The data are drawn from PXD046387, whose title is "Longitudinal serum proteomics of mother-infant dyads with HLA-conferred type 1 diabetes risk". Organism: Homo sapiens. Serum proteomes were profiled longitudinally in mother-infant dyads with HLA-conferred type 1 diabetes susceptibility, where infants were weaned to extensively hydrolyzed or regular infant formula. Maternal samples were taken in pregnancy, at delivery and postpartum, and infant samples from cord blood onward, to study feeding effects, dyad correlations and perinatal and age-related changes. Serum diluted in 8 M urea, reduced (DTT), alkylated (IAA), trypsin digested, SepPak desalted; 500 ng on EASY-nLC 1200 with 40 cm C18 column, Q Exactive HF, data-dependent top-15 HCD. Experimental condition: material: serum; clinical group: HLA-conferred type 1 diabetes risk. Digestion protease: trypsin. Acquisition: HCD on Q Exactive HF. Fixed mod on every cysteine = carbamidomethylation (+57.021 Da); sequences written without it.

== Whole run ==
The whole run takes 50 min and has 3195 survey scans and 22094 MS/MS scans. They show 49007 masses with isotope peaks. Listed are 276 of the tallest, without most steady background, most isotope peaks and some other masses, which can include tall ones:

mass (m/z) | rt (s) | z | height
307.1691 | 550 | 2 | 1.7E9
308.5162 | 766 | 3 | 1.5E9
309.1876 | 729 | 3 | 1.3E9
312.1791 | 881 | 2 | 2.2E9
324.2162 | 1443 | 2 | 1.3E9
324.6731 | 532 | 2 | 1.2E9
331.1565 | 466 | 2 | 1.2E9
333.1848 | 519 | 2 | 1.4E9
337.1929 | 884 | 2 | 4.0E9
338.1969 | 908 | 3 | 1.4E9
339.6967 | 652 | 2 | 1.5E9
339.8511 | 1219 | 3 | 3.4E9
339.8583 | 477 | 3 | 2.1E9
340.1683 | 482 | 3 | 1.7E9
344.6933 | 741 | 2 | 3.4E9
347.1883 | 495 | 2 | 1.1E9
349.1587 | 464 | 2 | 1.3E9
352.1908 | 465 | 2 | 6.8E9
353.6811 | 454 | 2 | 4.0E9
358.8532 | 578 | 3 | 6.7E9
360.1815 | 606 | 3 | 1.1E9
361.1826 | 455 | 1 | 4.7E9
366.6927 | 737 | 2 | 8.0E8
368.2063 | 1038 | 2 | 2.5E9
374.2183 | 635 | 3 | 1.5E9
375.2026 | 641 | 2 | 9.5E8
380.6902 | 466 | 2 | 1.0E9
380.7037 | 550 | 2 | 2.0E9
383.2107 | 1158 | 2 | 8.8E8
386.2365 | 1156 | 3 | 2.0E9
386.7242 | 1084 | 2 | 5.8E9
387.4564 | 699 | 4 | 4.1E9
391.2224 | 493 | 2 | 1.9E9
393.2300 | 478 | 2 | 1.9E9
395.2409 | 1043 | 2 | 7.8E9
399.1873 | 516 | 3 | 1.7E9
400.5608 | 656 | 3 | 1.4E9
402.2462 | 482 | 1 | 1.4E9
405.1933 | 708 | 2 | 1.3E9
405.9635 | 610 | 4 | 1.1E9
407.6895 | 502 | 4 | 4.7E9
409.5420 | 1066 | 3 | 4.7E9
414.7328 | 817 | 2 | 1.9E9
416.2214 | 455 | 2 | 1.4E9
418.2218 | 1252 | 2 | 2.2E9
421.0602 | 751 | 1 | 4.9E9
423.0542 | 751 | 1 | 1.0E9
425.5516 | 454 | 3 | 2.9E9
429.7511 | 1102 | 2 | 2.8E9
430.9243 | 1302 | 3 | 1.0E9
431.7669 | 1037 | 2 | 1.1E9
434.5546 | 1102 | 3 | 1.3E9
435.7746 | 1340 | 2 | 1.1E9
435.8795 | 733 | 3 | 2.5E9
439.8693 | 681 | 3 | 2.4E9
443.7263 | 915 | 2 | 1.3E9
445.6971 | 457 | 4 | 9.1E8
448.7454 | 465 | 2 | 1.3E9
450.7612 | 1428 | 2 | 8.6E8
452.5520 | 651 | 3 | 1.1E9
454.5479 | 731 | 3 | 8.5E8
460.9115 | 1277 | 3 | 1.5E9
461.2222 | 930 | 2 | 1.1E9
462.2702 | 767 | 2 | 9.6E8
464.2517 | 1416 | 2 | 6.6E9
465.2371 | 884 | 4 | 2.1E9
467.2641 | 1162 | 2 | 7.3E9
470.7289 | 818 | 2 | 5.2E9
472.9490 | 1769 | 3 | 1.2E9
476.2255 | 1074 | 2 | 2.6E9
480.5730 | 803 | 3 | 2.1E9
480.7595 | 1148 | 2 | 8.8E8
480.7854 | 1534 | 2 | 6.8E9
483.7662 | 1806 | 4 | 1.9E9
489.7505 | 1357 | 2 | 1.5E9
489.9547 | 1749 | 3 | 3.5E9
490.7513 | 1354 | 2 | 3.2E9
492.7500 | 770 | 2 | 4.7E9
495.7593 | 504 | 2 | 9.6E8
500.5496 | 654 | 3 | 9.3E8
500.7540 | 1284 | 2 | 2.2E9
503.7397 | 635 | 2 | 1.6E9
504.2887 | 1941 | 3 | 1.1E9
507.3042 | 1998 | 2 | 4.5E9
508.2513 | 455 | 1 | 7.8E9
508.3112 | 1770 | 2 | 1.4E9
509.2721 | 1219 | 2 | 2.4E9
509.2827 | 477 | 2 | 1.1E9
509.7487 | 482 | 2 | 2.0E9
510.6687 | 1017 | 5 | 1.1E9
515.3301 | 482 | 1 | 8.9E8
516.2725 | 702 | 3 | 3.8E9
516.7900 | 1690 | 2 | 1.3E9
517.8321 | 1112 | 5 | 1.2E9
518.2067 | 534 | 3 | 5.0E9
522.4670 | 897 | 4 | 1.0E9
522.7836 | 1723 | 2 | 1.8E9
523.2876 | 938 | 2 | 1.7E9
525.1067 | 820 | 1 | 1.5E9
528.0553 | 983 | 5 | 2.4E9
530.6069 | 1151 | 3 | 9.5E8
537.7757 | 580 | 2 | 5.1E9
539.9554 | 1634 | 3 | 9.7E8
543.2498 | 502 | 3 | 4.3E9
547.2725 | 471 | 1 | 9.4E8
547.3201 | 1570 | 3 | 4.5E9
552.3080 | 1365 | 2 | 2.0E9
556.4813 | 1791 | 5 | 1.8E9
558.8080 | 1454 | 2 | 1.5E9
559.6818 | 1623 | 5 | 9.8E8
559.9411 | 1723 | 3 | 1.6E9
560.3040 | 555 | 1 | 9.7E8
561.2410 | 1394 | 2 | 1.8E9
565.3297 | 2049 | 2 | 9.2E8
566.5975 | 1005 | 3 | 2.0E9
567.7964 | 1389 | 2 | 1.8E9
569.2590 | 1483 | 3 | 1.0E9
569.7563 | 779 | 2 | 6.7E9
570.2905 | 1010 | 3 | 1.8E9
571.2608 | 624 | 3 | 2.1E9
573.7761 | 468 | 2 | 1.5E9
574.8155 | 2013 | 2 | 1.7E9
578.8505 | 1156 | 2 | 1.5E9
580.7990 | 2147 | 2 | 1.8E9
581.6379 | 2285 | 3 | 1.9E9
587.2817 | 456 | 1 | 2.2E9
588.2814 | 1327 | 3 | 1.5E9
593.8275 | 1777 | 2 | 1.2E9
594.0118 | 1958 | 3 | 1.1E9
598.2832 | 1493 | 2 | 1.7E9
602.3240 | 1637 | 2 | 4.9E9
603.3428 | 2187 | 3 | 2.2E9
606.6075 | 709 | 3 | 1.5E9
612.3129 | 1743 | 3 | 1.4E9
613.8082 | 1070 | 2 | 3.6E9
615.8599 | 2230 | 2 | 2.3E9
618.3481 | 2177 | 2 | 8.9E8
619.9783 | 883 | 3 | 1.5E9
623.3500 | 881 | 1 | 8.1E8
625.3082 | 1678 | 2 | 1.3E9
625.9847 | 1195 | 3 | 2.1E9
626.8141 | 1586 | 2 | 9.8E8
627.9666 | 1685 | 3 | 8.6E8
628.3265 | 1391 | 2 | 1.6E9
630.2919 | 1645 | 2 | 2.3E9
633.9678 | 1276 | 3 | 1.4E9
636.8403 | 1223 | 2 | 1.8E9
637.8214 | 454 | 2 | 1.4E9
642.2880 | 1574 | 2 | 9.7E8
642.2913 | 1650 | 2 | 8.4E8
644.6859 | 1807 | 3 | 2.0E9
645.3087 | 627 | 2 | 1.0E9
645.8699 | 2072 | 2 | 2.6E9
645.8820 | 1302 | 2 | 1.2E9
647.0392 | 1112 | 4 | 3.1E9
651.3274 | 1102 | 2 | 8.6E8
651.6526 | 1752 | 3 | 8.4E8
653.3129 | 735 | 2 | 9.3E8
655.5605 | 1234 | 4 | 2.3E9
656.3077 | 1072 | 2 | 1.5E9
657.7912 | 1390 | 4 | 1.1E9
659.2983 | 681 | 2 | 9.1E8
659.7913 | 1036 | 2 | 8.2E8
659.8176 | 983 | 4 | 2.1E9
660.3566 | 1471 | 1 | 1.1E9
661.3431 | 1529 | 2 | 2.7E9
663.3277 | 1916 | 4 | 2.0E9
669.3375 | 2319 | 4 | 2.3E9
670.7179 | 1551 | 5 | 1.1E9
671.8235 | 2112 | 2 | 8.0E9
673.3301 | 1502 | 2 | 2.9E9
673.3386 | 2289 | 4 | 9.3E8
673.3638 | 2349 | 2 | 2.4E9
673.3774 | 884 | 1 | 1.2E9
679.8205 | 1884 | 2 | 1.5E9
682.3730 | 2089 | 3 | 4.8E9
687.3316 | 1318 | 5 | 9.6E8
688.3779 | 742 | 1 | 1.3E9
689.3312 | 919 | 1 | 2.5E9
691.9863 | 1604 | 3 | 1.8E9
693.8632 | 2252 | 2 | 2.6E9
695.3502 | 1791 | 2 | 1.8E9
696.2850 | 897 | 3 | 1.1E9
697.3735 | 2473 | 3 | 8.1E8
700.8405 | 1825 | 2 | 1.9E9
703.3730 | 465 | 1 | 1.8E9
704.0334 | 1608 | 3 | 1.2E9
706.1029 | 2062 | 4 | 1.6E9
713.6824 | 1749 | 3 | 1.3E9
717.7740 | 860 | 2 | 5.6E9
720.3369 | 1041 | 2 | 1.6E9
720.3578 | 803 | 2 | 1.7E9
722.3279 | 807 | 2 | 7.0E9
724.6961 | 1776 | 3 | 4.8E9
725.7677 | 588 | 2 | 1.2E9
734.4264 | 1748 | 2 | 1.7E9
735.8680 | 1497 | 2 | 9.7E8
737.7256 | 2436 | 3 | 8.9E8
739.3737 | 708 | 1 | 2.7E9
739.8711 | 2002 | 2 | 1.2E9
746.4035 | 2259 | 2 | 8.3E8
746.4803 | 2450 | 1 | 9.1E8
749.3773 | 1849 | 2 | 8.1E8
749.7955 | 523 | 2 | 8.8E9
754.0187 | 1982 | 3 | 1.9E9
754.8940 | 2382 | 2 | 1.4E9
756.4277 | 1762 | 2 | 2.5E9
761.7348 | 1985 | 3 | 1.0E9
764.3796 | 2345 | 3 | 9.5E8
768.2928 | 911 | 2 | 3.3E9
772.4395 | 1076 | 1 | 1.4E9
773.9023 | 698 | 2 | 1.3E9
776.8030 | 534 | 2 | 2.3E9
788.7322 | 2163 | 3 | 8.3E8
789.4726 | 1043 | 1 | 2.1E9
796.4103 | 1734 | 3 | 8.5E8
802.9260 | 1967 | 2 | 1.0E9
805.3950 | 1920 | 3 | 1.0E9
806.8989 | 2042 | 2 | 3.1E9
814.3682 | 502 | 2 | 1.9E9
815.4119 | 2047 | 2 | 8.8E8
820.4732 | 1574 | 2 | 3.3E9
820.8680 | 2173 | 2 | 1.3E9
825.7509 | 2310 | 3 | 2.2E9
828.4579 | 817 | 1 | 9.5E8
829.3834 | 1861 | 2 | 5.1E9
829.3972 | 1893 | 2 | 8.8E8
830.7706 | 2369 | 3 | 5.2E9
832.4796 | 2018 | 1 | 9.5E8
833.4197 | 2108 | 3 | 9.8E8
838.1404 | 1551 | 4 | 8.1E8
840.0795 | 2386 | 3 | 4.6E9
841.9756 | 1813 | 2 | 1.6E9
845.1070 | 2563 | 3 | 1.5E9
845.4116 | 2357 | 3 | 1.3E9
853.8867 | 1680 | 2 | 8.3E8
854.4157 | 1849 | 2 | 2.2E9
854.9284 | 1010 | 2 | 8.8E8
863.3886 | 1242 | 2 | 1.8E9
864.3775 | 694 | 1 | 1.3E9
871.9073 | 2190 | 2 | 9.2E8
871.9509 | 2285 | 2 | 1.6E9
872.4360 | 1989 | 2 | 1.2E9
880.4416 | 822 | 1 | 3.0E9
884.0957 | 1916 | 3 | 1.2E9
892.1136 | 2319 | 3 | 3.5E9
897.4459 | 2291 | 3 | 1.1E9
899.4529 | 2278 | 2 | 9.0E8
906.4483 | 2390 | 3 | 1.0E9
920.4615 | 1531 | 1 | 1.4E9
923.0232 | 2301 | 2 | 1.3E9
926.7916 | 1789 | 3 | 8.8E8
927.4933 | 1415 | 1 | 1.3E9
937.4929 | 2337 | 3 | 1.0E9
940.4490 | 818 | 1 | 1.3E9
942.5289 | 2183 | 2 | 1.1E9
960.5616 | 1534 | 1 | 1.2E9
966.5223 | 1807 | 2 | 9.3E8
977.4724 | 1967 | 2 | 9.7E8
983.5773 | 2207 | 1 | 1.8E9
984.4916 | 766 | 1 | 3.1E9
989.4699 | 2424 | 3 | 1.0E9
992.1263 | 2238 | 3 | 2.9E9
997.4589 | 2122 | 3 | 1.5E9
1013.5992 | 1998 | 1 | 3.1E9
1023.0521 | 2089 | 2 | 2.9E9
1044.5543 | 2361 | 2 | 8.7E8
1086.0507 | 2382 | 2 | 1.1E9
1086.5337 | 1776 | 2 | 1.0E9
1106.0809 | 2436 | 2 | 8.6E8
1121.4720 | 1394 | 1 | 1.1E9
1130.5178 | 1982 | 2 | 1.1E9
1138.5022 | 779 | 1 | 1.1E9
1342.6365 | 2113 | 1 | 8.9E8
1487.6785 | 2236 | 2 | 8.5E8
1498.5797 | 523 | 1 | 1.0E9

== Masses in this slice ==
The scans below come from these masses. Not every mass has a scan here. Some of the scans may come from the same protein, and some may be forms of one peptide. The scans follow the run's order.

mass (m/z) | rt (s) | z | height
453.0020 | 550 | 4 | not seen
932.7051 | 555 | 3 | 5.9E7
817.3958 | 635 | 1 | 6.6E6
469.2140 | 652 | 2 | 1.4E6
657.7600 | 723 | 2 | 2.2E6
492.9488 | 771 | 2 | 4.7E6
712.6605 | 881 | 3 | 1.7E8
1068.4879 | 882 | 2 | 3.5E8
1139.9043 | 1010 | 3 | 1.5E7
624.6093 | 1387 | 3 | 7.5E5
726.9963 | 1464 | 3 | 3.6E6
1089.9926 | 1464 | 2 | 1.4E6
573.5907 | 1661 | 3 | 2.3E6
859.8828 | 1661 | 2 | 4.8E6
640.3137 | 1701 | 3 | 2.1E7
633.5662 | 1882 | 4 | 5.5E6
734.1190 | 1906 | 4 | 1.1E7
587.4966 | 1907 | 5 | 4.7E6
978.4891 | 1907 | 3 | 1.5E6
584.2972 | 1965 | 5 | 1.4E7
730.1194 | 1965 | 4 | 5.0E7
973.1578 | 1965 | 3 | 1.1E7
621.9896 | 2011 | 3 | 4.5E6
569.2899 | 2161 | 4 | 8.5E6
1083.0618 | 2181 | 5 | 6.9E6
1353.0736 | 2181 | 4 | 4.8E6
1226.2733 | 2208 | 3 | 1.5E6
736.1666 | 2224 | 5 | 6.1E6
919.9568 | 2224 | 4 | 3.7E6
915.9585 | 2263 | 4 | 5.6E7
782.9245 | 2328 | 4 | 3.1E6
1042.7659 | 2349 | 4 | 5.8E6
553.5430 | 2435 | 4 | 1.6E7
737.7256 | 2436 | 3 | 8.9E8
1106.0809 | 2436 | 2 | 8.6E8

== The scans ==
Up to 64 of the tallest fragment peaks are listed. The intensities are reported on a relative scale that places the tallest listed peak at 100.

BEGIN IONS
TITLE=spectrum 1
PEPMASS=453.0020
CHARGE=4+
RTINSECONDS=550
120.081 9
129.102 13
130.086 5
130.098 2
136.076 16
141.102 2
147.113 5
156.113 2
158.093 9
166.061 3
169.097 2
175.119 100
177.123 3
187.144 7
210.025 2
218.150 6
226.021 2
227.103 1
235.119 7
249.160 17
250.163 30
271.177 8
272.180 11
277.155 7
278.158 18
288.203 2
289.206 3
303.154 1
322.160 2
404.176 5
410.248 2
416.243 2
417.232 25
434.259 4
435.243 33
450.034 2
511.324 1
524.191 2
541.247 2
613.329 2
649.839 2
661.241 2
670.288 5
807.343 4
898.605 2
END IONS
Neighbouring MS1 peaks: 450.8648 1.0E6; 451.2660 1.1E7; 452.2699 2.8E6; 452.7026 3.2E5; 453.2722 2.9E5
Fragment annotation: none made
ID: no peptide assigned

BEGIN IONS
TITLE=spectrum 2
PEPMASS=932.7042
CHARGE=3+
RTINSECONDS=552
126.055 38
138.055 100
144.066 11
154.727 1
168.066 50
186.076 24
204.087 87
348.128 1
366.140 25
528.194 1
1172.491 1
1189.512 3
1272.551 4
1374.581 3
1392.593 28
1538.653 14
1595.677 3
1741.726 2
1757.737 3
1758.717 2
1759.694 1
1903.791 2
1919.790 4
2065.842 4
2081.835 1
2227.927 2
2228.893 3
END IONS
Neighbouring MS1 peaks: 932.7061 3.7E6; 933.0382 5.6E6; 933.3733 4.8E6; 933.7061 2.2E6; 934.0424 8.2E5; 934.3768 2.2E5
Fragment annotation: none made
ID: unassigned

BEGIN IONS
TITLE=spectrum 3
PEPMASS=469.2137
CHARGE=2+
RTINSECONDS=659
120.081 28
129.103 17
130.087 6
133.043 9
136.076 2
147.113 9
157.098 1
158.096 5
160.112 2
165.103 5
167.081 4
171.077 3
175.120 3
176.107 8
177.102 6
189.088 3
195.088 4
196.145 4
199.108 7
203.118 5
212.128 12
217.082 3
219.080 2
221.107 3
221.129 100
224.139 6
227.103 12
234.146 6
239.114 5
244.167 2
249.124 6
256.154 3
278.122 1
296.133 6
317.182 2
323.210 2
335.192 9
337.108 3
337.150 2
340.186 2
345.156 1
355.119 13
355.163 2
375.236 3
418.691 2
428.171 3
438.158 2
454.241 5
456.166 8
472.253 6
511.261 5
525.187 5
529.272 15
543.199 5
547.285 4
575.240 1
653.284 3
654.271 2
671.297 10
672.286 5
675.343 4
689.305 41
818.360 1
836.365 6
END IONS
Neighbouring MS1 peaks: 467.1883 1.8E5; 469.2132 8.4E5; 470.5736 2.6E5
Fragment annotation: 147.113 [y1] | 234.146 [y2] | 335.192 [y3] | 472.253 [y4] | 529.272 [y5] | 689.305 [y6] | 345.156 [y6^2+] | 836.365 [y7] | 418.691 [y7^2+] | 249.124 [b2] | 129.103 [y1-18] | 130.087 [y1-17] | 317.182 [y3-18] | 454.241 [y4-18] | 511.261 [y5-18] | 671.297 [y6-18] | 672.286 [y6-17] | 818.360 [y7-18] | 221.129 [a2] | 171.077 [int(TS-18)] | 189.088 [int(TS)] | 195.088 [int(GH)] | 239.114 [int(HT)] | 355.119 [int(CGH)] | 456.166 [int(CGHT)] | 120.081 [imm(F)] | 133.043 [imm(C(cam))]
ID: TFCGHTSK
Match probability: 99%

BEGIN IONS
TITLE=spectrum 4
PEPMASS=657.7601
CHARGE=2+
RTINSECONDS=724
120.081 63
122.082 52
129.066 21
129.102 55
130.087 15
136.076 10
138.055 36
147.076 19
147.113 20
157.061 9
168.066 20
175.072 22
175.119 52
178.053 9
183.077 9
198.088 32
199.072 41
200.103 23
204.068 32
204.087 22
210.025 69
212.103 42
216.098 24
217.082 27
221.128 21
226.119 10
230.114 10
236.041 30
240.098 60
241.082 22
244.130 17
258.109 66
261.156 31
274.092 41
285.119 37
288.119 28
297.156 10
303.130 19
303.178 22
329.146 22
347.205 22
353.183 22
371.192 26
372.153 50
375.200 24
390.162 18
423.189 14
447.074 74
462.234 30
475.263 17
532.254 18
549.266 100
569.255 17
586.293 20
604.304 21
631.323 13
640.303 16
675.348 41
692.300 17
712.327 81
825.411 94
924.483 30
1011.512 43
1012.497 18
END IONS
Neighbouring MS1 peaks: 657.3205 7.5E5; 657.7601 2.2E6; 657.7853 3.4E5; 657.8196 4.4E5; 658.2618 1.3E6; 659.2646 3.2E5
Fragment annotation: none made
ID: no peptide assigned
A peptide near this m/z would explain some peaks: SSQSVLYSSNNK [z=2] - 147.113 [y1] | 175.072 [b2] | 261.156 [y2] | 303.130 [b3] | 375.200 [y3] | 390.162 [b4] | 462.234 [y4] | 549.266 [y5] | 712.327 [y6] | 825.411 [y7] | 924.483 [y8] | 1011.512 [y9]

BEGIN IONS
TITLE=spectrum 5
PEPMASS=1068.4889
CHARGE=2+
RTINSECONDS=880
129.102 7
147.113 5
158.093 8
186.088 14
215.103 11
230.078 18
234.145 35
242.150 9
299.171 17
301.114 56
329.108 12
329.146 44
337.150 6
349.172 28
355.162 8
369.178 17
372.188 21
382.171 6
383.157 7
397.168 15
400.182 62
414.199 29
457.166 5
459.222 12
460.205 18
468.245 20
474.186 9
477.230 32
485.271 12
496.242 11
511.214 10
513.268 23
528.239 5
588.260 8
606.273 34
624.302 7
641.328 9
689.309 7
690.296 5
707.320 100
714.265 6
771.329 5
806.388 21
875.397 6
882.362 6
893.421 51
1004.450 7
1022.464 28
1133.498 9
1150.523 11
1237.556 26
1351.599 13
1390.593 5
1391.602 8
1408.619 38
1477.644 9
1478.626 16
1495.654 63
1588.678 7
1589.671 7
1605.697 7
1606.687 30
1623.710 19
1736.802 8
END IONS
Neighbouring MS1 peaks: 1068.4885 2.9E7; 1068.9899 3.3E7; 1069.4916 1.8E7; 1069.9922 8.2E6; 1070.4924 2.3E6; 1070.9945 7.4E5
Fragment annotation: 147.113 [y1] | 234.145 [y2] | 349.172 [y3] | 477.230 [y4] | 606.273 [y5] | 707.320 [y6] | 806.388 [y7] | 893.421 [y8] | 1022.464 [y9] | 1150.523 [y10] | 1237.556 [y11] | 1351.599 [y12] | 1408.619 [y13] | 1495.654 [y14] | 1623.710 [y15] | 1736.802 [y16] | 215.103 [b2] | 329.146 [b3] | 400.182 [b4] | 513.268 [b5] | 641.328 [b6] | 129.102 [y1-18] | 459.222 [y4-18] | 460.205 [y4-17] | 588.260 [y5-18] | 689.309 [y6-18] | 690.296 [y6-17] | 1004.450 [y9-18] | 1133.498 [y10-17] | 1391.602 [y13-17] | 1477.644 [y14-18] | 1478.626 [y14-17] | 1605.697 [y15-18] | 1606.687 [y15-17] | 382.171 [b4-18] | 383.157 [b4-17] | 496.242 [b5-17] | 624.302 [b6-17] | 372.188 [a4] | 485.271 [a5] | 158.093 [int(NA-28)] | 186.088 [int(NA)] | 230.078 [int(DN)] | 242.150 [int(LQ)] | 299.171 [int(NAL)] | 301.114 [int(DNA)] | 414.199 [int(DNAL)] | 474.186 [int(TEQD)]
ID: VDNALQSGNSQESVTEQDSK
Match probability: 99%

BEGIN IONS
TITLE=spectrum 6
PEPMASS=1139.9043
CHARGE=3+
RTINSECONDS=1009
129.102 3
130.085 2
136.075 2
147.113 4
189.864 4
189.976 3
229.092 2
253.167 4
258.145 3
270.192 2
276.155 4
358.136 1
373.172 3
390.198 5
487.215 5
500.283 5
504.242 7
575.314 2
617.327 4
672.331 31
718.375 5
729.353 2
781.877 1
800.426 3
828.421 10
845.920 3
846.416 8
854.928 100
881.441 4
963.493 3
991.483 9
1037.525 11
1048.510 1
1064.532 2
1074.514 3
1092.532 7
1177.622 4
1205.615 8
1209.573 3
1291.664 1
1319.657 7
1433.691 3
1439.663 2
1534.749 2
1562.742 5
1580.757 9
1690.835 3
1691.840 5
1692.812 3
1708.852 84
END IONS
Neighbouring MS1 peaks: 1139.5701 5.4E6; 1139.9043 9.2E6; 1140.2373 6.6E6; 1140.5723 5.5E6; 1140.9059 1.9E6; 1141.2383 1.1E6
Fragment annotation: none made
ID: unassigned

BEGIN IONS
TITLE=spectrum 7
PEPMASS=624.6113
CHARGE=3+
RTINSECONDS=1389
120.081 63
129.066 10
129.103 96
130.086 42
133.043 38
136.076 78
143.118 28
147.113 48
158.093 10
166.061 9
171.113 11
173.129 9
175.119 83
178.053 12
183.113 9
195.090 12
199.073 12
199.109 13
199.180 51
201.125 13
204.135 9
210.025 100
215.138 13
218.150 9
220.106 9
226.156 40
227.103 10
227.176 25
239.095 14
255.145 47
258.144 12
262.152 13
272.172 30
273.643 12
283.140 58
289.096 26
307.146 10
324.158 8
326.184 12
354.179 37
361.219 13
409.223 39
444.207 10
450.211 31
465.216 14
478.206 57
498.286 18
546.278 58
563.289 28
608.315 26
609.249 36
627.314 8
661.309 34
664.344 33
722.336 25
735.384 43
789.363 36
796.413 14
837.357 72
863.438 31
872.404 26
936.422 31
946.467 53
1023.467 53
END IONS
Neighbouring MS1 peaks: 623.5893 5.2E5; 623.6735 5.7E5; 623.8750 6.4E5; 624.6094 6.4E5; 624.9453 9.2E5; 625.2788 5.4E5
Fragment annotation: 175.119 [y1] | 262.152 [y2] | 409.223 [y3] | 546.278 [y4] | 273.643 [y4^2+] | 661.309 [y5] | 789.363 [y6] | 478.206 [b4] | 609.249 [b5] | 722.336 [b6] | 837.357 [b7] | 936.422 [b8] | 158.093 [y1-17] | 872.404 [y7-64] | 450.211 [a4] | 120.081 [imm(F)]
ID: [Gln->pyro-Glu]-QQTHMLDVM[Oxidation]QDHFSR
Match probability: 99%
Likely co-fragmented peptide: LICQATGFSPR [z=2] - 227.176 [b2] | 272.172 [y2] | 664.344 [y6] | 735.384 [y7] | 863.438 [y8] | 1023.467 [y9]

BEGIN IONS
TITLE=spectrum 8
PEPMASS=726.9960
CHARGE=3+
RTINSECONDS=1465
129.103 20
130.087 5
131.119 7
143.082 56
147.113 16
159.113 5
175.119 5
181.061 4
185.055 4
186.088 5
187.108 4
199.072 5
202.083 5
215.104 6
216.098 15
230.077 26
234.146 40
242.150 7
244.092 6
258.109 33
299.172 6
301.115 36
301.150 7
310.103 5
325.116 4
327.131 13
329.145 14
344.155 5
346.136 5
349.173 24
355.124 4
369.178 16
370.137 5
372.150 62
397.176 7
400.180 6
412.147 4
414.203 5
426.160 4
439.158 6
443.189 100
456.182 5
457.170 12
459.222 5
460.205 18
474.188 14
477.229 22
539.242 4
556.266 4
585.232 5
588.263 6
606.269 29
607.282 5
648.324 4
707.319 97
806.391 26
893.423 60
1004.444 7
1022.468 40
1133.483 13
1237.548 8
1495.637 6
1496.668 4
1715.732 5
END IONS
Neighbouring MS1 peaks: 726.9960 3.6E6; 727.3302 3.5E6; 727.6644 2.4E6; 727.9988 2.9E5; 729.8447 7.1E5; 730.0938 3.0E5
Relative to scan 5, the neutral mass is about 43.00 Da heavier. The peaks in common include scan 5's y4, y5, y6, y7, y8, y9, y11 and y14. Moved by the same mass: scan 5's b2 to 258.109, b3 to 372.150, b4 to 443.189, b5 to 556.266.
Fragment annotation: 147.113 [y1] | 234.146 [y2] | 349.173 [y3] | 477.229 [y4] | 606.269 [y5] | 707.319 [y6] | 806.391 [y7] | 893.423 [y8] | 1022.468 [y9] | 1237.548 [y11] | 1495.637 [y14] | 143.082 [b1] | 258.109 [b2] | 372.150 [b3] | 443.189 [b4] | 556.266 [b5] | 129.103 [y1-18] | 130.087 [y1-17] | 459.222 [y4-18] | 460.205 [y4-17] | 588.263 [y5-18] | 1004.444 [y9-18] | 1133.483 [y10-17] | 355.124 [b3-17] | 426.160 [b4-17] | 539.242 [b5-17] | 344.155 [a3] | 159.113 [int(SV-28)] | 186.088 [int(NA)] | 187.108 [int(SV)] | 202.083 [int(NS)] | 216.098 [int(QS)] | 230.077 [int(DN)] | 242.150 [int(LQ)] | 244.092 [int(QD)] | 299.172 [int(NAL)] | 301.115 [int(DNA)] | 346.136 [int(SGNS)]
ID: [Carbamyl]-VDNALQSGNSQESVTEQDSK
Match probability: 85%
Competing matches: other (15%)

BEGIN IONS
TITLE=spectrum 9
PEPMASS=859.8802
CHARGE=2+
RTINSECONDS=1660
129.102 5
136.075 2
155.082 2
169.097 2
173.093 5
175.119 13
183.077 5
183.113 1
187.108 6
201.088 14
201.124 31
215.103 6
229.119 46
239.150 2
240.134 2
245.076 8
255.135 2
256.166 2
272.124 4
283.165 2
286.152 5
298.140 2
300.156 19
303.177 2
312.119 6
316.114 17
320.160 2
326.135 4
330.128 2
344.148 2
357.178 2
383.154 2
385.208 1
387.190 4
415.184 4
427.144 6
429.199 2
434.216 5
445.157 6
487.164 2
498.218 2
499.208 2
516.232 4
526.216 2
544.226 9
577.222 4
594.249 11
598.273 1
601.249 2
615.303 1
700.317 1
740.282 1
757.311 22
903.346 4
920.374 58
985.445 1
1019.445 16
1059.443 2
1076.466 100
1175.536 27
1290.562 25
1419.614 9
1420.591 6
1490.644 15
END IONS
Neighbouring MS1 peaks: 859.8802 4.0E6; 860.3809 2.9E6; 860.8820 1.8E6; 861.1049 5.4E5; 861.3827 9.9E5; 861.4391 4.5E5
Fragment annotation: 175.119 [y1] | 303.177 [y2] | 434.216 [y3] | 594.249 [y4] | 757.311 [y5] | 920.374 [y6] | 1019.445 [y7] | 1076.466 [y8] | 1175.536 [y9] | 1290.562 [y10] | 1419.614 [y11] | 1490.644 [y12] | 229.119 [b2] | 300.156 [b3] | 429.199 [b4] | 544.226 [b5] | 700.317 [b7] | 286.152 [y2-17] | 577.222 [y4-17] | 740.282 [y5-17] | 903.346 [y6-17] | 1059.443 [y8-17] | 526.216 [b5-18] | 201.124 [a2] | 516.232 [a5] | 173.093 [int(EA-28)] | 183.077 [int(EA-18)] | 187.108 [int(DV-28)] | 201.088 [int(EA)] | 215.103 [int(DV)] | 245.076 [int(ED)] | 256.166 [int(VGV)] | 272.124 [int(DVG)] | 312.119 [int(EAE-18)] | 316.114 [int(AED)] | 320.160 [int(GVY)] | 326.135 [int(EDV-18)] | 330.128 [int(EAE)] | 344.148 [int(EDV)] | 415.184 [int(AEDV)] | 445.157 [int(EAED)] | 487.164 [int(YYC)] | 136.075 [imm(Y)]
ID: VEAEDVGVYYCMQR
Match probability: 99%

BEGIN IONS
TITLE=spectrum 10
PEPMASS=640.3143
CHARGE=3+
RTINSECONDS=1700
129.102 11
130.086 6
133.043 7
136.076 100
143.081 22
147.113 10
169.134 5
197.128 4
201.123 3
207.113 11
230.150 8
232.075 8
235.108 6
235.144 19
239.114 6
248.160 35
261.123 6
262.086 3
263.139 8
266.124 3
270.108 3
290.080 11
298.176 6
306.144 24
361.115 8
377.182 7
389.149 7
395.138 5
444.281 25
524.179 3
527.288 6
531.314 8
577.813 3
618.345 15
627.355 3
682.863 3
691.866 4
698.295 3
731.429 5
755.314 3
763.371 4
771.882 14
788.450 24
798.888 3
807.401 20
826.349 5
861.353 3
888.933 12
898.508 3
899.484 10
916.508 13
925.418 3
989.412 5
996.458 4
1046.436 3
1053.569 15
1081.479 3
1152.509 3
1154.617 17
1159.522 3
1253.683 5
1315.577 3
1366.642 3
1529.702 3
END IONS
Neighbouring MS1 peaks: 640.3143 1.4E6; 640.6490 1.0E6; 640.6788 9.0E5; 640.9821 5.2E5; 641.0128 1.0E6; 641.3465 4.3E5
Fragment annotation: 147.113 [y1] | 248.160 [y2] | 444.281 [y4] | 531.314 [y5] | 618.345 [y6] | 731.429 [y7] | 788.450 [y8] | 916.508 [y9] | 1053.569 [y10] | 527.288 [y10^2+] | 1154.617 [y11] | 577.813 [y11^2+] | 1253.683 [y12] | 691.866 [y13^2+] | 771.882 [y14^2+] | 807.401 [y15^2+] | 888.933 [y16^2+] | 143.081 [b1] | 306.144 [b2] | 377.182 [b3] | 129.102 [y1-18] | 130.086 [y1-17] | 230.150 [y2-18] | 899.484 [y9-17] | 682.863 [y13-18^2+] | 763.371 [y14-17^2+] | 798.888 [y15-17^2+] | 169.134 [int(PV-28)] | 197.128 [int(PV)] | 201.123 [int(VT)] | 207.113 [int(YA-28)] | 232.075 [int(AC)] | 235.108 [int(YA)] | 239.114 [int(TH)] | 262.086 [int(CE-28)] | 266.124 [int(HQ)] | 290.080 [int(CE)] | 298.176 [int(PVT)] | 361.115 [int(ACE)] | 389.149 [int(CEV)] | 395.138 [int(YAC)] | 524.179 [int(YACE)] | 133.043 [imm(C(cam))] | 136.076 [imm(Y)]
ID: [Carbamyl]-VYACEVTHQGLSSPVTK
Match probability: 80%
Competing matches: other (20%)

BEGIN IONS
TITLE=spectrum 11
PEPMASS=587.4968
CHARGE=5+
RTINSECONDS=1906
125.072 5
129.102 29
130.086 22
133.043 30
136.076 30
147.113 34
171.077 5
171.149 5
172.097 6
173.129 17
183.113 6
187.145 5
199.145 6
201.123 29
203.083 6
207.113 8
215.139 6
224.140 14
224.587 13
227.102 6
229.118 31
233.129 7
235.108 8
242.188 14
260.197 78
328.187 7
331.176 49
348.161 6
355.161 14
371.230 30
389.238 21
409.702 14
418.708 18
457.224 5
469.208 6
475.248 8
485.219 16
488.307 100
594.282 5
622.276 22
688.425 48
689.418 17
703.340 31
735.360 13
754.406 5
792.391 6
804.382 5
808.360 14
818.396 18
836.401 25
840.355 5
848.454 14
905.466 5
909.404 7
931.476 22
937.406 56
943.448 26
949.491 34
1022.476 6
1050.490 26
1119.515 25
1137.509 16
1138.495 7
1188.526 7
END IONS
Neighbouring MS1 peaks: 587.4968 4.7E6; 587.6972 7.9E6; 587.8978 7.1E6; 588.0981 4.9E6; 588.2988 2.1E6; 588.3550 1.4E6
Fragment annotation: 147.113 [y1] | 260.197 [y2] | 389.238 [y3] | 488.307 [y4] | 688.425 [y6] | 848.454 [y7] | 348.161 [b3] | 485.219 [b4] | 622.276 [b5] | 735.360 [b6] | 836.401 [b7] | 418.708 [b7^2+] | 949.491 [b8] | 475.248 [b8^2+] | 943.448 [b15^2+] | 129.102 [y1-18] | 130.086 [y1-17] | 242.188 [y2-18] | 371.230 [y3-18] | 171.077 [b2-64] | 818.396 [b7-18] | 409.702 [b7-18^2+] | 931.476 [b8-18] | 457.224 [a4] | 594.282 [a5] | 171.149 [int(VV-28)] | 173.129 [int(SL-28)] | 183.113 [int(SL-18)] | 187.145 [int(LT-28)] | 199.145 [int(VV)] | 201.123 [int(SL)] | 215.139 [int(LT)] | 229.118 [int(VE)] | 328.187 [int(VVE)] | 808.360 [int(PYFRDE)] | 133.043 [imm(C(cam))] | 136.076 [imm(Y)]
ID: M[Oxidation]SLHHLTIPYFRDEELSCTVVELK
Match probability: 98%

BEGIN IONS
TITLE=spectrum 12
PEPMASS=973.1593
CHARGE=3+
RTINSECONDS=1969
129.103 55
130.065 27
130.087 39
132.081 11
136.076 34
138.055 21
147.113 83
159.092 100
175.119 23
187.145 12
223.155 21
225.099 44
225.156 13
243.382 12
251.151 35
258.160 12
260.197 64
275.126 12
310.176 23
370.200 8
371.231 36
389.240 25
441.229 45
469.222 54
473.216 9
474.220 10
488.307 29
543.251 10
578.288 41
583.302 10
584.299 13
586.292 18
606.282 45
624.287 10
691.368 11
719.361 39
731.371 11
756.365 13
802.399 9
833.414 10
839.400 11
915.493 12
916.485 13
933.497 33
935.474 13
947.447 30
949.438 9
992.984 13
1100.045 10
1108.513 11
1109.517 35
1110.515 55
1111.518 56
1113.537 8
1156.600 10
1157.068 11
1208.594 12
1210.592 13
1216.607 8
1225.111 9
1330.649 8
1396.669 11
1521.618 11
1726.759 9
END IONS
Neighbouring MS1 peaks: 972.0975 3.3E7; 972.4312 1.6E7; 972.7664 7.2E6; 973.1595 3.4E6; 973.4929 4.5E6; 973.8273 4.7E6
Compared with scan 11, the neutral mass is about 15.99 Da lighter. The peaks in common include that scan's y1, y2, y3 and y4. Moved by the same mass: that scan's b4 to 469.222, b5 to 606.282, b6 to 719.361, b8 to 933.497.
Fragment annotation: 147.113 [y1] | 260.197 [y2] | 389.240 [y3] | 488.307 [y4] | 935.474 [y8] | 992.984 [y16^2+] | 1100.045 [y18^2+] | 1156.600 [y19^2+] | 1225.111 [y20^2+] | 469.222 [b4] | 606.282 [b5] | 719.361 [b6] | 933.497 [b8] | 129.103 [y1-18] | 130.087 [y1-17] | 371.231 [y3-18] | 1216.607 [y20-17^2+] | 802.399 [b7-18] | 915.493 [b8-18] | 441.229 [a4] | 578.288 [a5] | 691.368 [a6] | 136.076 [imm(Y)]
ID: MSLHHLTIPYFRDEELSCTVVELK
Match probability: 90%

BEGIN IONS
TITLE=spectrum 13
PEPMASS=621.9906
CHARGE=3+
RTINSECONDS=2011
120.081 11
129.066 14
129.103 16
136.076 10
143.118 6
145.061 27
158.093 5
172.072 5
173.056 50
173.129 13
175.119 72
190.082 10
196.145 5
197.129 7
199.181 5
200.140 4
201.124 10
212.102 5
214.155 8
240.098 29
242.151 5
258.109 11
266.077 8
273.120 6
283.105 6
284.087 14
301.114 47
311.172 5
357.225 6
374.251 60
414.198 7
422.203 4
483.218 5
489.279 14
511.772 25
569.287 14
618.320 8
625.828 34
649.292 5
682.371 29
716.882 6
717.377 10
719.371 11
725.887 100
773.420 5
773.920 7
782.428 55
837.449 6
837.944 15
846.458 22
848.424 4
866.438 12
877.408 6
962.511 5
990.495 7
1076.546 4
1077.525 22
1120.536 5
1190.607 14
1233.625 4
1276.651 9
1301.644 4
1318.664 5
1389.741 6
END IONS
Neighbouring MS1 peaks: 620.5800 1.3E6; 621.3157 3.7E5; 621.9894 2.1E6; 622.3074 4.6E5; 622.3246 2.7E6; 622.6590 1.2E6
Fragment annotation: 175.119 [y1] | 374.251 [y3] | 489.279 [y4] | 618.320 [y5] | 719.371 [y6] | 866.438 [y7] | 511.772 [y8^2+] | 569.287 [y9^2+] | 625.828 [y10^2+] | 682.371 [y11^2+] | 725.887 [y12^2+] | 782.428 [y13^2+] | 846.458 [y14^2+] | 173.056 [b1] | 301.114 [b2] | 414.198 [b3] | 158.093 [y1-17] | 357.225 [y3-17] | 848.424 [y7-18] | 1120.536 [y9-17] | 1233.625 [y10-17] | 716.882 [y12-18^2+] | 717.377 [y12-17^2+] | 773.420 [y13-18^2+] | 773.920 [y13-17^2+] | 837.449 [y14-18^2+] | 837.944 [y14-17^2+] | 283.105 [b2-18] | 284.087 [b2-17] | 483.218 [b4-18] | 145.061 [a1] | 273.120 [a2] | 173.129 [int(LS-28)] | 200.140 [int(AK)] | 201.124 [int(LS)] | 214.155 [int(QL-28)] | 242.151 [int(QL)] | 120.081 [imm(F)]
ID: [Carbamyl]-EQLSLLDRFTEDAKR
Match probability: 90%

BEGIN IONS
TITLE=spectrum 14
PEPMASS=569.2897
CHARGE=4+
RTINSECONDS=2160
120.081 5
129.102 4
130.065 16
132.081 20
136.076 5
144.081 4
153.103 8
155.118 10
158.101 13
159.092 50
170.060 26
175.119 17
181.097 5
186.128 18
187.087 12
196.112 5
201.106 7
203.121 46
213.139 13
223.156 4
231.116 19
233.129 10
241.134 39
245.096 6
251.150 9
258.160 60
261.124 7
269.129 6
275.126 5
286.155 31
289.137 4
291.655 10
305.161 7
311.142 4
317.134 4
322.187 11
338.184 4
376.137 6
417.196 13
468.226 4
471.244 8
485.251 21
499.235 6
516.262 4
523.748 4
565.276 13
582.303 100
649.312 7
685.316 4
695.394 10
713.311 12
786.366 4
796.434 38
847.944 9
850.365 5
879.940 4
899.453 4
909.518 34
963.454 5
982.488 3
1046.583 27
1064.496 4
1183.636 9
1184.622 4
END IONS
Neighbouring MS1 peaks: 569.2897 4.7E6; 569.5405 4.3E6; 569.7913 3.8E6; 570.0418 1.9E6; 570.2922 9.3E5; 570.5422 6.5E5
Fragment annotation: 175.119 [y1] | 322.187 [y2] | 485.251 [y3] | 582.303 [y4] | 291.655 [y4^2+] | 796.434 [y6] | 909.518 [y7] | 1046.583 [y8] | 1183.636 [y9] | 879.940 [y14^2+] | 286.155 [b2] | 417.196 [b3] | 516.262 [b4] | 305.161 [y2-17] | 468.226 [y3-17] | 565.276 [y4-17] | 847.944 [y14-64^2+] | 258.160 [a2] | 203.121 [int(VM-28)] | 223.156 [int(LH-28)] | 231.116 [int(VM)] | 233.129 [int(PY-28)] | 251.150 [int(LH)] | 261.124 [int(PY)] | 275.126 [int(HH)] | 311.142 [int(YF)] | 338.184 [int(SLH)] | 376.137 [int(PMM[Oxidation])] | 713.311 [int(PMM[Oxidation]SLH)] | 120.081 [imm(F)] | 136.076 [imm(Y)] | 159.092 [imm(W)]
ID: WVMVPMM[Oxidation]SLHHLTIPYFR
Match probability: 50%
Competing matches: WVMVPM[Oxidation]MSLHHLTIPYFR (50%)

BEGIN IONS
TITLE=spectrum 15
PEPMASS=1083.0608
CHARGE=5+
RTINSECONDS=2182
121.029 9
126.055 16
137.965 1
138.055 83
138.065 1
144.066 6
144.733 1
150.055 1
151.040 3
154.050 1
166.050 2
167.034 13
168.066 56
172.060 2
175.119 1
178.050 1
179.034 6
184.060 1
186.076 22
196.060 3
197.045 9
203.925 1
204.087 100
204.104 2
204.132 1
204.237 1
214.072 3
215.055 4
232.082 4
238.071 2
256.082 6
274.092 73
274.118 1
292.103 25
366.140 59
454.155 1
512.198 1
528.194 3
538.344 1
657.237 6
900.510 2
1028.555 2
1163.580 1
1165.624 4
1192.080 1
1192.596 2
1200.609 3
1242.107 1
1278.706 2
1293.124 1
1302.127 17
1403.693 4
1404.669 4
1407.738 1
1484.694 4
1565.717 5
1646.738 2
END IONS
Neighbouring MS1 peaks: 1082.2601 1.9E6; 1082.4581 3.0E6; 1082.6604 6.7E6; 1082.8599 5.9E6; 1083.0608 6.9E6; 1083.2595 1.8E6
Fragment annotation: 175.119 [y1] | 538.344 [y4] | 900.510 [y7] | 1028.555 [y8] | 1165.624 [y9] | 1278.706 [y10] | 1407.738 [y11] | 138.055 [oxonium HexNAc fragment] | 144.066 [oxonium HexNAc fragment] | 168.066 [oxonium HexNAc-2H2O] | 186.076 [oxonium HexNAc-H2O] | 204.087 [oxonium HexNAc] | 366.140 [oxonium HexHexNAc] | 512.198 [oxonium HexHexNAcFuc] | 528.194 [oxonium Hex2HexNAc] | 1200.609 [Y0^2+] | 1302.127 [Y1^2+] | 1403.693 [Y2^2+] | 1484.694 [Y3^2+] | 1565.717 [Y4^2+] | 1646.738 [Y5^2+]
ID: FNLTETSEAEIHQSFQHLLR, glycosylated (about 3010 Da of glycan, composition uncertain), taking the precursor as the M+1 isotope peak
Match probability: 90%

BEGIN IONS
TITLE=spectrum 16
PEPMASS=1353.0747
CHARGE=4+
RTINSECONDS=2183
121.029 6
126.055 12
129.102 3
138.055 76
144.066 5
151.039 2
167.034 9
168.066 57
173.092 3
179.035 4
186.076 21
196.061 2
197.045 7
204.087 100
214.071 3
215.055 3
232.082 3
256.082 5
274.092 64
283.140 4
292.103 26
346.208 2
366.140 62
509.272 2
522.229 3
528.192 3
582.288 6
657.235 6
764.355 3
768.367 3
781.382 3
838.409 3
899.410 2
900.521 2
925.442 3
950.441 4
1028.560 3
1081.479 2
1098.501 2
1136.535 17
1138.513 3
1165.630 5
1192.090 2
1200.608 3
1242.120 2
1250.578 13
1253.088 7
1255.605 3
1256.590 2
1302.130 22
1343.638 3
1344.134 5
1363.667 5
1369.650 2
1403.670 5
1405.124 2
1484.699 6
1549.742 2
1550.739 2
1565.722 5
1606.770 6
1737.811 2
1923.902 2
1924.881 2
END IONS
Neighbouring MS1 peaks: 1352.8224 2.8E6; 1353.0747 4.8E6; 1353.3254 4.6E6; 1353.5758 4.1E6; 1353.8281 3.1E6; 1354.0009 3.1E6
Fragment annotation: none made
ID: none found

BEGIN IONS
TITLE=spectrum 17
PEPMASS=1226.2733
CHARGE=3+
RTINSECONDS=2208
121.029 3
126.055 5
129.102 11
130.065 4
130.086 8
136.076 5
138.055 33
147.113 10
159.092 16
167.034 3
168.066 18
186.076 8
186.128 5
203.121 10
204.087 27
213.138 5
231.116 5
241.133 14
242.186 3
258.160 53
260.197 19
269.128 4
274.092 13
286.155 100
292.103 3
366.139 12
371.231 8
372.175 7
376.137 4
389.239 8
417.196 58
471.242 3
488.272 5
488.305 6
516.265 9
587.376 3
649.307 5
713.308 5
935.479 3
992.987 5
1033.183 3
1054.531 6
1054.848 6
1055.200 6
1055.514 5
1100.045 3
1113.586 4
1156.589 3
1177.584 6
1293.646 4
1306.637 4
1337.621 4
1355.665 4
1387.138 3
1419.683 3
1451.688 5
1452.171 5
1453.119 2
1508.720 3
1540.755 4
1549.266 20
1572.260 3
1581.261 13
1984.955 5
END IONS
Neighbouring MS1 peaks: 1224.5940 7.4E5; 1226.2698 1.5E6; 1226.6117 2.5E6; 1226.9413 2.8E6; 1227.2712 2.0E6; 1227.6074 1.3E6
Fragment annotation: 147.113 [y1] | 260.197 [y2] | 389.239 [y3] | 488.305 [y4] | 587.376 [y5] | 935.479 [y8] | 1306.637 [y11] | 1984.955 [y16] | 992.987 [y16^2+] | 1100.045 [y18^2+] | 1156.589 [y19^2+] | 1293.646 [y21^2+] | 1581.261 [y26^2+] | 286.155 [b2] | 417.196 [b3] | 516.265 [b4] | 129.102 [y1-18] | 130.086 [y1-17] | 242.186 [y2-18] | 371.231 [y3-18] | 1549.266 [y26-64^2+] | 1572.260 [y26-18^2+] | 1177.584 [b19-17^2+] | 258.160 [a2] | 203.121 [int(VM-28)] | 231.116 [int(VM)] | 372.175 [int(EEL)] | 376.137 [int(PM[Oxidation]M)] | 713.308 [int(PM[Oxidation]MSLH)] | 136.076 [imm(Y)] | 159.092 [imm(W)]
ID: WVMVPM[Oxidation]MSLHHLTIPYFRDEELSCTVVELK
Match probability: 45%
Competing matches: WVMVPMM[Oxidation]SLHHLTIPYFRDEELSCTVVELK (45%)

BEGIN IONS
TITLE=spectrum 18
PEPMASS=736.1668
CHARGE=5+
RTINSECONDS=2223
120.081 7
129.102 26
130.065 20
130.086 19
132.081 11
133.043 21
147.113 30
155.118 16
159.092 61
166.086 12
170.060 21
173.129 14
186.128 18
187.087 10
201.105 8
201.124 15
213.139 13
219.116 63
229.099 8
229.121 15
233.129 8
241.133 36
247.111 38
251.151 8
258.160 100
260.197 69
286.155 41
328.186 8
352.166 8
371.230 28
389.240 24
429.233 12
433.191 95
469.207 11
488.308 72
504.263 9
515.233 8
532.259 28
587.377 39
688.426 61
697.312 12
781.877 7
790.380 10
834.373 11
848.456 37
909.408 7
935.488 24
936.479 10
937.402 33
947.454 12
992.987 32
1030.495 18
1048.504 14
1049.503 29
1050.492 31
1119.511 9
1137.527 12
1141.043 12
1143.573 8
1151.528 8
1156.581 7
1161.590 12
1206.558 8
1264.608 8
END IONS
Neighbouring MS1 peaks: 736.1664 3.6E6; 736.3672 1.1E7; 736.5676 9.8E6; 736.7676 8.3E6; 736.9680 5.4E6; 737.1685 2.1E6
Compared with scan 11, the neutral mass is about 743.35 Da heavier. The peaks in common include scan 11's y1, y2, y3, y4, y6 and y7. Shifted by that mass, divided by the ion's charge: that scan's b7^2+ to 790.380 (b13^2+ here).
Fragment annotation: 147.113 [y1] | 260.197 [y2] | 389.240 [y3] | 488.308 [y4] | 587.377 [y5] | 688.426 [y6] | 848.456 [y7] | 935.488 [y8] | 992.987 [y16^2+] | 286.155 [b2] | 433.191 [b3] | 532.259 [b4] | 790.380 [b13^2+] | 129.102 [y1-18] | 130.086 [y1-17] | 371.230 [y3-18] | 258.160 [a2] | 504.263 [a4] | 173.129 [int(SL-28)] | 201.105 [int(PM-28)] | 201.124 [int(SL)] | 219.116 [int(VM[Oxidation]-28)] | 229.099 [int(PM)] | 247.111 [int(VM[Oxidation])] | 251.151 [int(LH)] | 328.186 [int(VVE)] | 429.233 [int(TVVE)] | 697.312 [int(PMMSLH)] | 120.081 [imm(F)] | 133.043 [imm(C(cam))] | 159.092 [imm(W)]
ID: WVM[Oxidation]VPMMSLHHLTIPYFRDEELSCTVVELK
Match probability: 90%

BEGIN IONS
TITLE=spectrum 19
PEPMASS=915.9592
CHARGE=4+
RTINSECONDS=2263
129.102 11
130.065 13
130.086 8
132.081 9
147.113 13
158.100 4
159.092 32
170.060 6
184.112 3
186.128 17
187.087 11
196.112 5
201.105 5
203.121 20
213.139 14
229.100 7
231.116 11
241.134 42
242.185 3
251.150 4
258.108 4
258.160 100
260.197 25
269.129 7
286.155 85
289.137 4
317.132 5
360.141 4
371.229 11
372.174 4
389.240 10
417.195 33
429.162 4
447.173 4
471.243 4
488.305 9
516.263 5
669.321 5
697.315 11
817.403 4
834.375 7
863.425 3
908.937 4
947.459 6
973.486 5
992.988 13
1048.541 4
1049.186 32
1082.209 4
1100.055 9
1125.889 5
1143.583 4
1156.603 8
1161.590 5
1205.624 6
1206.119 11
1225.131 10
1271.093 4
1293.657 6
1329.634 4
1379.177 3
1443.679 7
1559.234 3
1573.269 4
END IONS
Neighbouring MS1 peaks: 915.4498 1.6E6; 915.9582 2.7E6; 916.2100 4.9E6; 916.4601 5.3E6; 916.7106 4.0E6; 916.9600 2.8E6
Relative to scan 18, this peptide measures about 15.99 Da lighter. Shared peaks include that scan's b2, y1, y2, y3, y4 and y16^2+. Moved by the same mass: that scan's b3 to 417.195, b4 to 516.263.
Fragment annotation: 147.113 [y1] | 260.197 [y2] | 389.240 [y3] | 488.305 [y4] | 992.988 [y16^2+] | 1100.055 [y18^2+] | 1156.603 [y19^2+] | 1225.131 [y20^2+] | 1293.657 [y21^2+] | 1573.269 [y26^2+] | 1049.186 [y26^3+] | 1082.209 [y27^3+] | 1125.889 [y28^3+] | 286.155 [b2] | 417.195 [b3] | 516.263 [b4] | 129.102 [y1-18] | 130.086 [y1-17] | 242.185 [y2-18] | 371.229 [y3-18] | 258.160 [a2] | 201.105 [int(PM-28)] | 203.121 [int(VM-28)] | 229.100 [int(PM)] | 231.116 [int(VM)] | 251.150 [int(LH)] | 360.141 [int(PMM)] | 372.174 [int(EEL)] | 447.173 [int(PMMS)] | 697.315 [int(PMMSLH)] | 159.092 [imm(W)]
ID: WVMVPMMSLHHLTIPYFRDEELSCTVVELK
Match probability: 90%

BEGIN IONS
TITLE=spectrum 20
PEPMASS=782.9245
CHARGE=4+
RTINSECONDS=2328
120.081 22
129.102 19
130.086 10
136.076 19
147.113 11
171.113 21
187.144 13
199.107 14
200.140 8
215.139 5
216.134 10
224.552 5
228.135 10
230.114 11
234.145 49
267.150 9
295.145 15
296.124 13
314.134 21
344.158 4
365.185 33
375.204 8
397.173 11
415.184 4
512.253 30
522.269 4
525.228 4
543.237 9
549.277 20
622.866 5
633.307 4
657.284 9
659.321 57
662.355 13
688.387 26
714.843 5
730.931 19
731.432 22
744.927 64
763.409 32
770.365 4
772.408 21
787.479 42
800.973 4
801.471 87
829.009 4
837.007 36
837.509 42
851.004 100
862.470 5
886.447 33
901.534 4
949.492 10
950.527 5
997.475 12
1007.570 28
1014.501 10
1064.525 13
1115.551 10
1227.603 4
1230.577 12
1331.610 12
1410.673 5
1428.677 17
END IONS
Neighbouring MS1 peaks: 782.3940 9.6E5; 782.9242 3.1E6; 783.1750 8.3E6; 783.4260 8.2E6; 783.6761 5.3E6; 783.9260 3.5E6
Fragment annotation: 147.113 [y1] | 234.145 [y2] | 365.185 [y3] | 512.253 [y4] | 659.321 [y5] | 772.408 [y6] | 886.447 [y7] | 1014.501 [y8] | 1115.551 [y9] | 1230.577 [y10] | 1428.677 [y12] | 714.843 [y12^2+] | 215.139 [b2] | 622.866 [b10^2+] | 688.387 [b11^2+] | 744.927 [b12^2+] | 801.471 [b13^2+] | 851.004 [b14^2+] | 1007.570 [b17^2+] | 129.102 [y1-18] | 130.086 [y1-17] | 216.134 [y2-18] | 997.475 [y8-17] | 549.277 [y9-18^2+] | 1410.673 [y12-18] | 187.144 [a2] | 171.113 [int(PT-28)] | 199.107 [int(PT)] | 200.140 [int(NI-28)] | 228.135 [int(NI)] | 230.114 [int(TQ)] | 267.150 [int(FF-28)] | 295.145 [int(FF)] | 296.124 [int(PTD-18)] | 314.134 [int(PTD)] | 344.158 [int(TQN)] | 375.204 [int(NIF)] | 415.184 [int(PTDT)] | 522.269 [int(NIFF)] | 543.237 [int(PTDTQ)] | 657.284 [int(PTDTQN)] | 120.081 [imm(F)]
ID: TIVRFNRPFLMIIVPTDTQNIFFMSK
Match probability: 99%

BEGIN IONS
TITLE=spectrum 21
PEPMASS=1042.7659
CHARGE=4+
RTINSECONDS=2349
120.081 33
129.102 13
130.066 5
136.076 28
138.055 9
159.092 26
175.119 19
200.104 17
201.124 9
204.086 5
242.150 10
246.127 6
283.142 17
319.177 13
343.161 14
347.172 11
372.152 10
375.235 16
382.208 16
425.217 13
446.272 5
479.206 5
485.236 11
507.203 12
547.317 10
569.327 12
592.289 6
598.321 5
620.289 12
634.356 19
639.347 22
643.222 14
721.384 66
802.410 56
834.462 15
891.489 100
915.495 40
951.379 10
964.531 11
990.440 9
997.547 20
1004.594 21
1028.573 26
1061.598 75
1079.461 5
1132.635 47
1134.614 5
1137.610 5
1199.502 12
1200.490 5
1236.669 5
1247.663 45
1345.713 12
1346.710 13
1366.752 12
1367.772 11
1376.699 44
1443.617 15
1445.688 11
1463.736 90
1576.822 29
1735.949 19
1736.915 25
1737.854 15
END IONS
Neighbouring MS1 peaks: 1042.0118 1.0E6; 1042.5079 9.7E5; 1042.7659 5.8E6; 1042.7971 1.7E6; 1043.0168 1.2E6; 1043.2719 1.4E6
Fragment annotation: 175.119 [y1] | 425.217 [y3] | 639.347 [y5] | 802.410 [y6] | 915.495 [y7] | 1028.573 [y8] | 1366.752 [y11] | 1735.949 [y15] | 1134.614 [y19^2+] | 372.152 [b4-18] | 485.236 [b5-18] | 598.321 [b6-18] | 283.142 [int(PGQ)] | 136.076 [imm(Y)] | 159.092 [imm(W)]
ID: SSQSLLDSDDGNTYLDWYLQKPGQSPQLLIYTLSYR as its M+3 isotope
Match probability: 70%
Competing matches: SSQSLLDSDDGN[Deamidated]TYLDWYLQKPGQSPQLLIYTLSYR as its M+2 isotope (15%); other (15%)

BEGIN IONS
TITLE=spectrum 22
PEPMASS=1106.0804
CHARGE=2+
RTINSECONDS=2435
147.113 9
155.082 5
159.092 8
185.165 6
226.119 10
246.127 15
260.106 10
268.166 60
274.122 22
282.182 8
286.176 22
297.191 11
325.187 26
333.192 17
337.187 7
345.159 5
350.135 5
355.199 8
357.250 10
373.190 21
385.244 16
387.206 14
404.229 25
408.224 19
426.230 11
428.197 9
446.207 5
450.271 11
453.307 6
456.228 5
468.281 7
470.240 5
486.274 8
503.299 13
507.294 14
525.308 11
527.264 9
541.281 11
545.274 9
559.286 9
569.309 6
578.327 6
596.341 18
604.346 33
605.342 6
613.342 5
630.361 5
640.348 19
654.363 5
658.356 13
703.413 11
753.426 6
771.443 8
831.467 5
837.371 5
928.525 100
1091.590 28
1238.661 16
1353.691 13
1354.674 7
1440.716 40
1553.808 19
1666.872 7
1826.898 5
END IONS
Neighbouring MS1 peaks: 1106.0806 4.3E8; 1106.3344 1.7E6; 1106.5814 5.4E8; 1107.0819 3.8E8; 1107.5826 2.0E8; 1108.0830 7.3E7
Fragment annotation: 147.113 [y1] | 333.192 [y2] | 404.229 [y3] | 503.299 [y4] | 604.346 [y5] | 703.413 [y6] | 831.467 [y8] | 928.525 [y9] | 1091.590 [y10] | 1238.661 [y11] | 1353.691 [y12] | 1440.716 [y13] | 1553.808 [y14] | 1666.872 [y15] | 1826.898 [y16] | 286.176 [b3] | 385.244 [b4] | 545.274 [b5] | 658.356 [b6] | 771.443 [b7] | 387.206 [y3-17] | 486.274 [y4-17] | 155.082 [b2-18] | 268.166 [b3-18] | 527.264 [b5-18] | 640.348 [b6-18] | 753.426 [b7-18] | 357.250 [a4] | 630.361 [a6] | 226.119 [int(PGA)] | 246.127 [int(CL-28)] | 260.106 [int(VC)] | 274.122 [int(CL)] | 325.187 [int(PGAV)] | 350.135 [int(SDF)] | 373.190 [int(LVC)] | 159.092 [imm(W)]
ID: ATLVCLISDFYPGAVTVAWK
Match probability: 99%

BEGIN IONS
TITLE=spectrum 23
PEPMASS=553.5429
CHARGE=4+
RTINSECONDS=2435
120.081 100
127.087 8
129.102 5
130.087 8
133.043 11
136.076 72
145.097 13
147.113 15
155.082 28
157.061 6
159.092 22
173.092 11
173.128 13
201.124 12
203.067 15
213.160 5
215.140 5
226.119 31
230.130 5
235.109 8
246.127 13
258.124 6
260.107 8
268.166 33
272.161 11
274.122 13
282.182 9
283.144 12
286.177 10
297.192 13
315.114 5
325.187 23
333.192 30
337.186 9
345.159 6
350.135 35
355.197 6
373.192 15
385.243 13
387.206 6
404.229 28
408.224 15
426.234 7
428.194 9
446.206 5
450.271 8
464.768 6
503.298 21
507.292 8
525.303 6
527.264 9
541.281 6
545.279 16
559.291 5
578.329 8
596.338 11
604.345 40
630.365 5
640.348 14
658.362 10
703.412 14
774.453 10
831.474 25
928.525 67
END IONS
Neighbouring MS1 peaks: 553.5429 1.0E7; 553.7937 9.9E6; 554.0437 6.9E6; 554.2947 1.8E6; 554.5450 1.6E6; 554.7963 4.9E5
Same neutral mass as scan 22, in a different charge state and at about the same time. Recurring here: that scan's y1, y2, y3, y4, y5, y6, y8 and y9.
Fragment annotation: 147.113 [y1] | 333.192 [y2] | 404.229 [y3] | 503.298 [y4] | 604.345 [y5] | 703.412 [y6] | 774.453 [y7] | 831.474 [y8] | 928.525 [y9] | 464.768 [y9^2+] | 173.092 [b2] | 286.177 [b3] | 385.243 [b4] | 545.279 [b5] | 658.362 [b6] | 129.102 [y1-18] | 130.087 [y1-17] | 387.206 [y3-17] | 155.082 [b2-18] | 268.166 [b3-18] | 527.264 [b5-18] | 640.348 [b6-18] | 145.097 [a2] | 630.365 [a6] | 173.128 [int(IS-28)] | 201.124 [int(IS)] | 203.067 [int(SD)] | 213.160 [int(LV)] | 215.140 [int(TL)] | 226.119 [int(PGA)] | 230.130 [int(AW-28)] | 246.127 [int(CL-28)] | 258.124 [int(AW)] | 260.107 [int(VC)] | 272.161 [int(AVT)] | 274.122 [int(CL)] | 325.187 [int(PGAV)] | 350.135 [int(SDF)] | 373.192 [int(LVC)] | 426.234 [int(PGAVT)] | 525.303 [int(PGAVTV)] | 120.081 [imm(F)] | 133.043 [imm(C(cam))] | 136.076 [imm(Y)] | 159.092 [imm(W)]
ID: ATLVCLISDFYPGAVTVAWK
Match probability: 99%

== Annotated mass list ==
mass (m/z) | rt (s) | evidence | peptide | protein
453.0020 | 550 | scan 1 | unknown | -
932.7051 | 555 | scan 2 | unknown | -
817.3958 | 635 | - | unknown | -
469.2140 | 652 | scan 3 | TFCGHTSK | C1QC
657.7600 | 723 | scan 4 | unknown | -
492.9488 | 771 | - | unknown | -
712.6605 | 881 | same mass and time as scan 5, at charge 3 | VDNALQSGNSQESVTEQDSK | Immunoglobulin kappa light chain (P0DOX7) (or a close relative)
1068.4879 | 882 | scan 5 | VDNALQSGNSQESVTEQDSK | Immunoglobulin kappa light chain (P0DOX7) (or a close relative)
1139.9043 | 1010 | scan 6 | unknown | -
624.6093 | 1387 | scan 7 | [Gln->pyro-Glu]-QQTHMLDVM[Oxidation]QDHFSR | CLU
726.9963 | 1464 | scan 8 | [Carbamyl]-VDNALQSGNSQESVTEQDSK | Immunoglobulin kappa light chain (P0DOX7) (or a close relative)
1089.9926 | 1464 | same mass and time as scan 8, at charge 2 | [Carbamyl]-VDNALQSGNSQESVTEQDSK | Immunoglobulin kappa light chain (P0DOX7) (or a close relative)
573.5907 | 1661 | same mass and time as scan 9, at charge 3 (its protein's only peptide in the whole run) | VEAEDVGVYYCMQR | IGKV2-40 (rests on one peptide)
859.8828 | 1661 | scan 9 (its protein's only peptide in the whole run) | VEAEDVGVYYCMQR | IGKV2-40 (rests on one peptide)
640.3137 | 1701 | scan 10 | [Carbamyl]-VYACEVTHQGLSSPVTK (uncertain) | Immunoglobulin kappa light chain (P0DOX7) (or a close relative), if the peptide is right
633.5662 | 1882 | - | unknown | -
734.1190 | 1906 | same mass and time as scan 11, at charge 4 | M[Oxidation]SLHHLTIPYFRDEELSCTVVELK | SERPINA3
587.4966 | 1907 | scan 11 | M[Oxidation]SLHHLTIPYFRDEELSCTVVELK | SERPINA3
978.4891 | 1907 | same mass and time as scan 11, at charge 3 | M[Oxidation]SLHHLTIPYFRDEELSCTVVELK | SERPINA3
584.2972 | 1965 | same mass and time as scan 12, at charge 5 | MSLHHLTIPYFRDEELSCTVVELK | SERPINA3
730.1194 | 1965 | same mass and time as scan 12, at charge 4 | MSLHHLTIPYFRDEELSCTVVELK | SERPINA3
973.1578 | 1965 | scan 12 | MSLHHLTIPYFRDEELSCTVVELK | SERPINA3
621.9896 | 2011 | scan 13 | [Carbamyl]-EQLSLLDRFTEDAKR | SERPINA3
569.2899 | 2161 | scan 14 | WVMVPMM[Oxidation]SLHHLTIPYFR (site uncertain) | SERPINA3
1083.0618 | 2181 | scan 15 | FNLTETSEAEIHQSFQHLLR carrying about 3010 Da of N-glycan of unsettled composition, taking the precursor as the M+1 isotope peak | SERPINA3
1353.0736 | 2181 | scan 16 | unknown | -
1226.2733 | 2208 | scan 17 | WVMVPM[Oxidation]MSLHHLTIPYFRDEELSCTVVELK (site uncertain) | SERPINA3
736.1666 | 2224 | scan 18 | WVM[Oxidation]VPMMSLHHLTIPYFRDEELSCTVVELK | SERPINA3
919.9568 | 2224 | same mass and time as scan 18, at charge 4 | WVM[Oxidation]VPMMSLHHLTIPYFRDEELSCTVVELK | SERPINA3
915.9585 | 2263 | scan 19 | WVMVPMMSLHHLTIPYFRDEELSCTVVELK | SERPINA3
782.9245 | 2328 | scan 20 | TIVRFNRPFLMIIVPTDTQNIFFMSK | SERPINA3
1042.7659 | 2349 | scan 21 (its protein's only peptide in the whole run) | SSQSLLDSDDGNTYLDWYLQKPGQSPQLLIYTLSYR as its M+3 isotope (uncertain) | IGKV2-40 (rests on one peptide)
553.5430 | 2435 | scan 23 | ATLVCLISDFYPGAVTVAWK | Immunoglobulin lambda-1 light chain (P0DOX8) (or a close relative)
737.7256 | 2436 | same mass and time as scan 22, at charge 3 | ATLVCLISDFYPGAVTVAWK | Immunoglobulin lambda-1 light chain (P0DOX8) (or a close relative)
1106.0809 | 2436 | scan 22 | ATLVCLISDFYPGAVTVAWK | Immunoglobulin lambda-1 light chain (P0DOX8) (or a close relative)

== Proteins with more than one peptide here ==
- Scans 9 and 21: 2 peptides of Immunoglobulin kappa variable 2-40 (IGKV2-40, A0A087WW87). These scans cover residues 45-80 and 104-117 of its 121 residues.
- Scans 11, 12, 13, 14, 15, 17, 18, 19 and 20: 6 peptides of Alpha-1-antichymotrypsin (SERPINA3, P01011). These scans cover residues 105-124, 145-159, 238-267 and 391-416 of its 423 residues.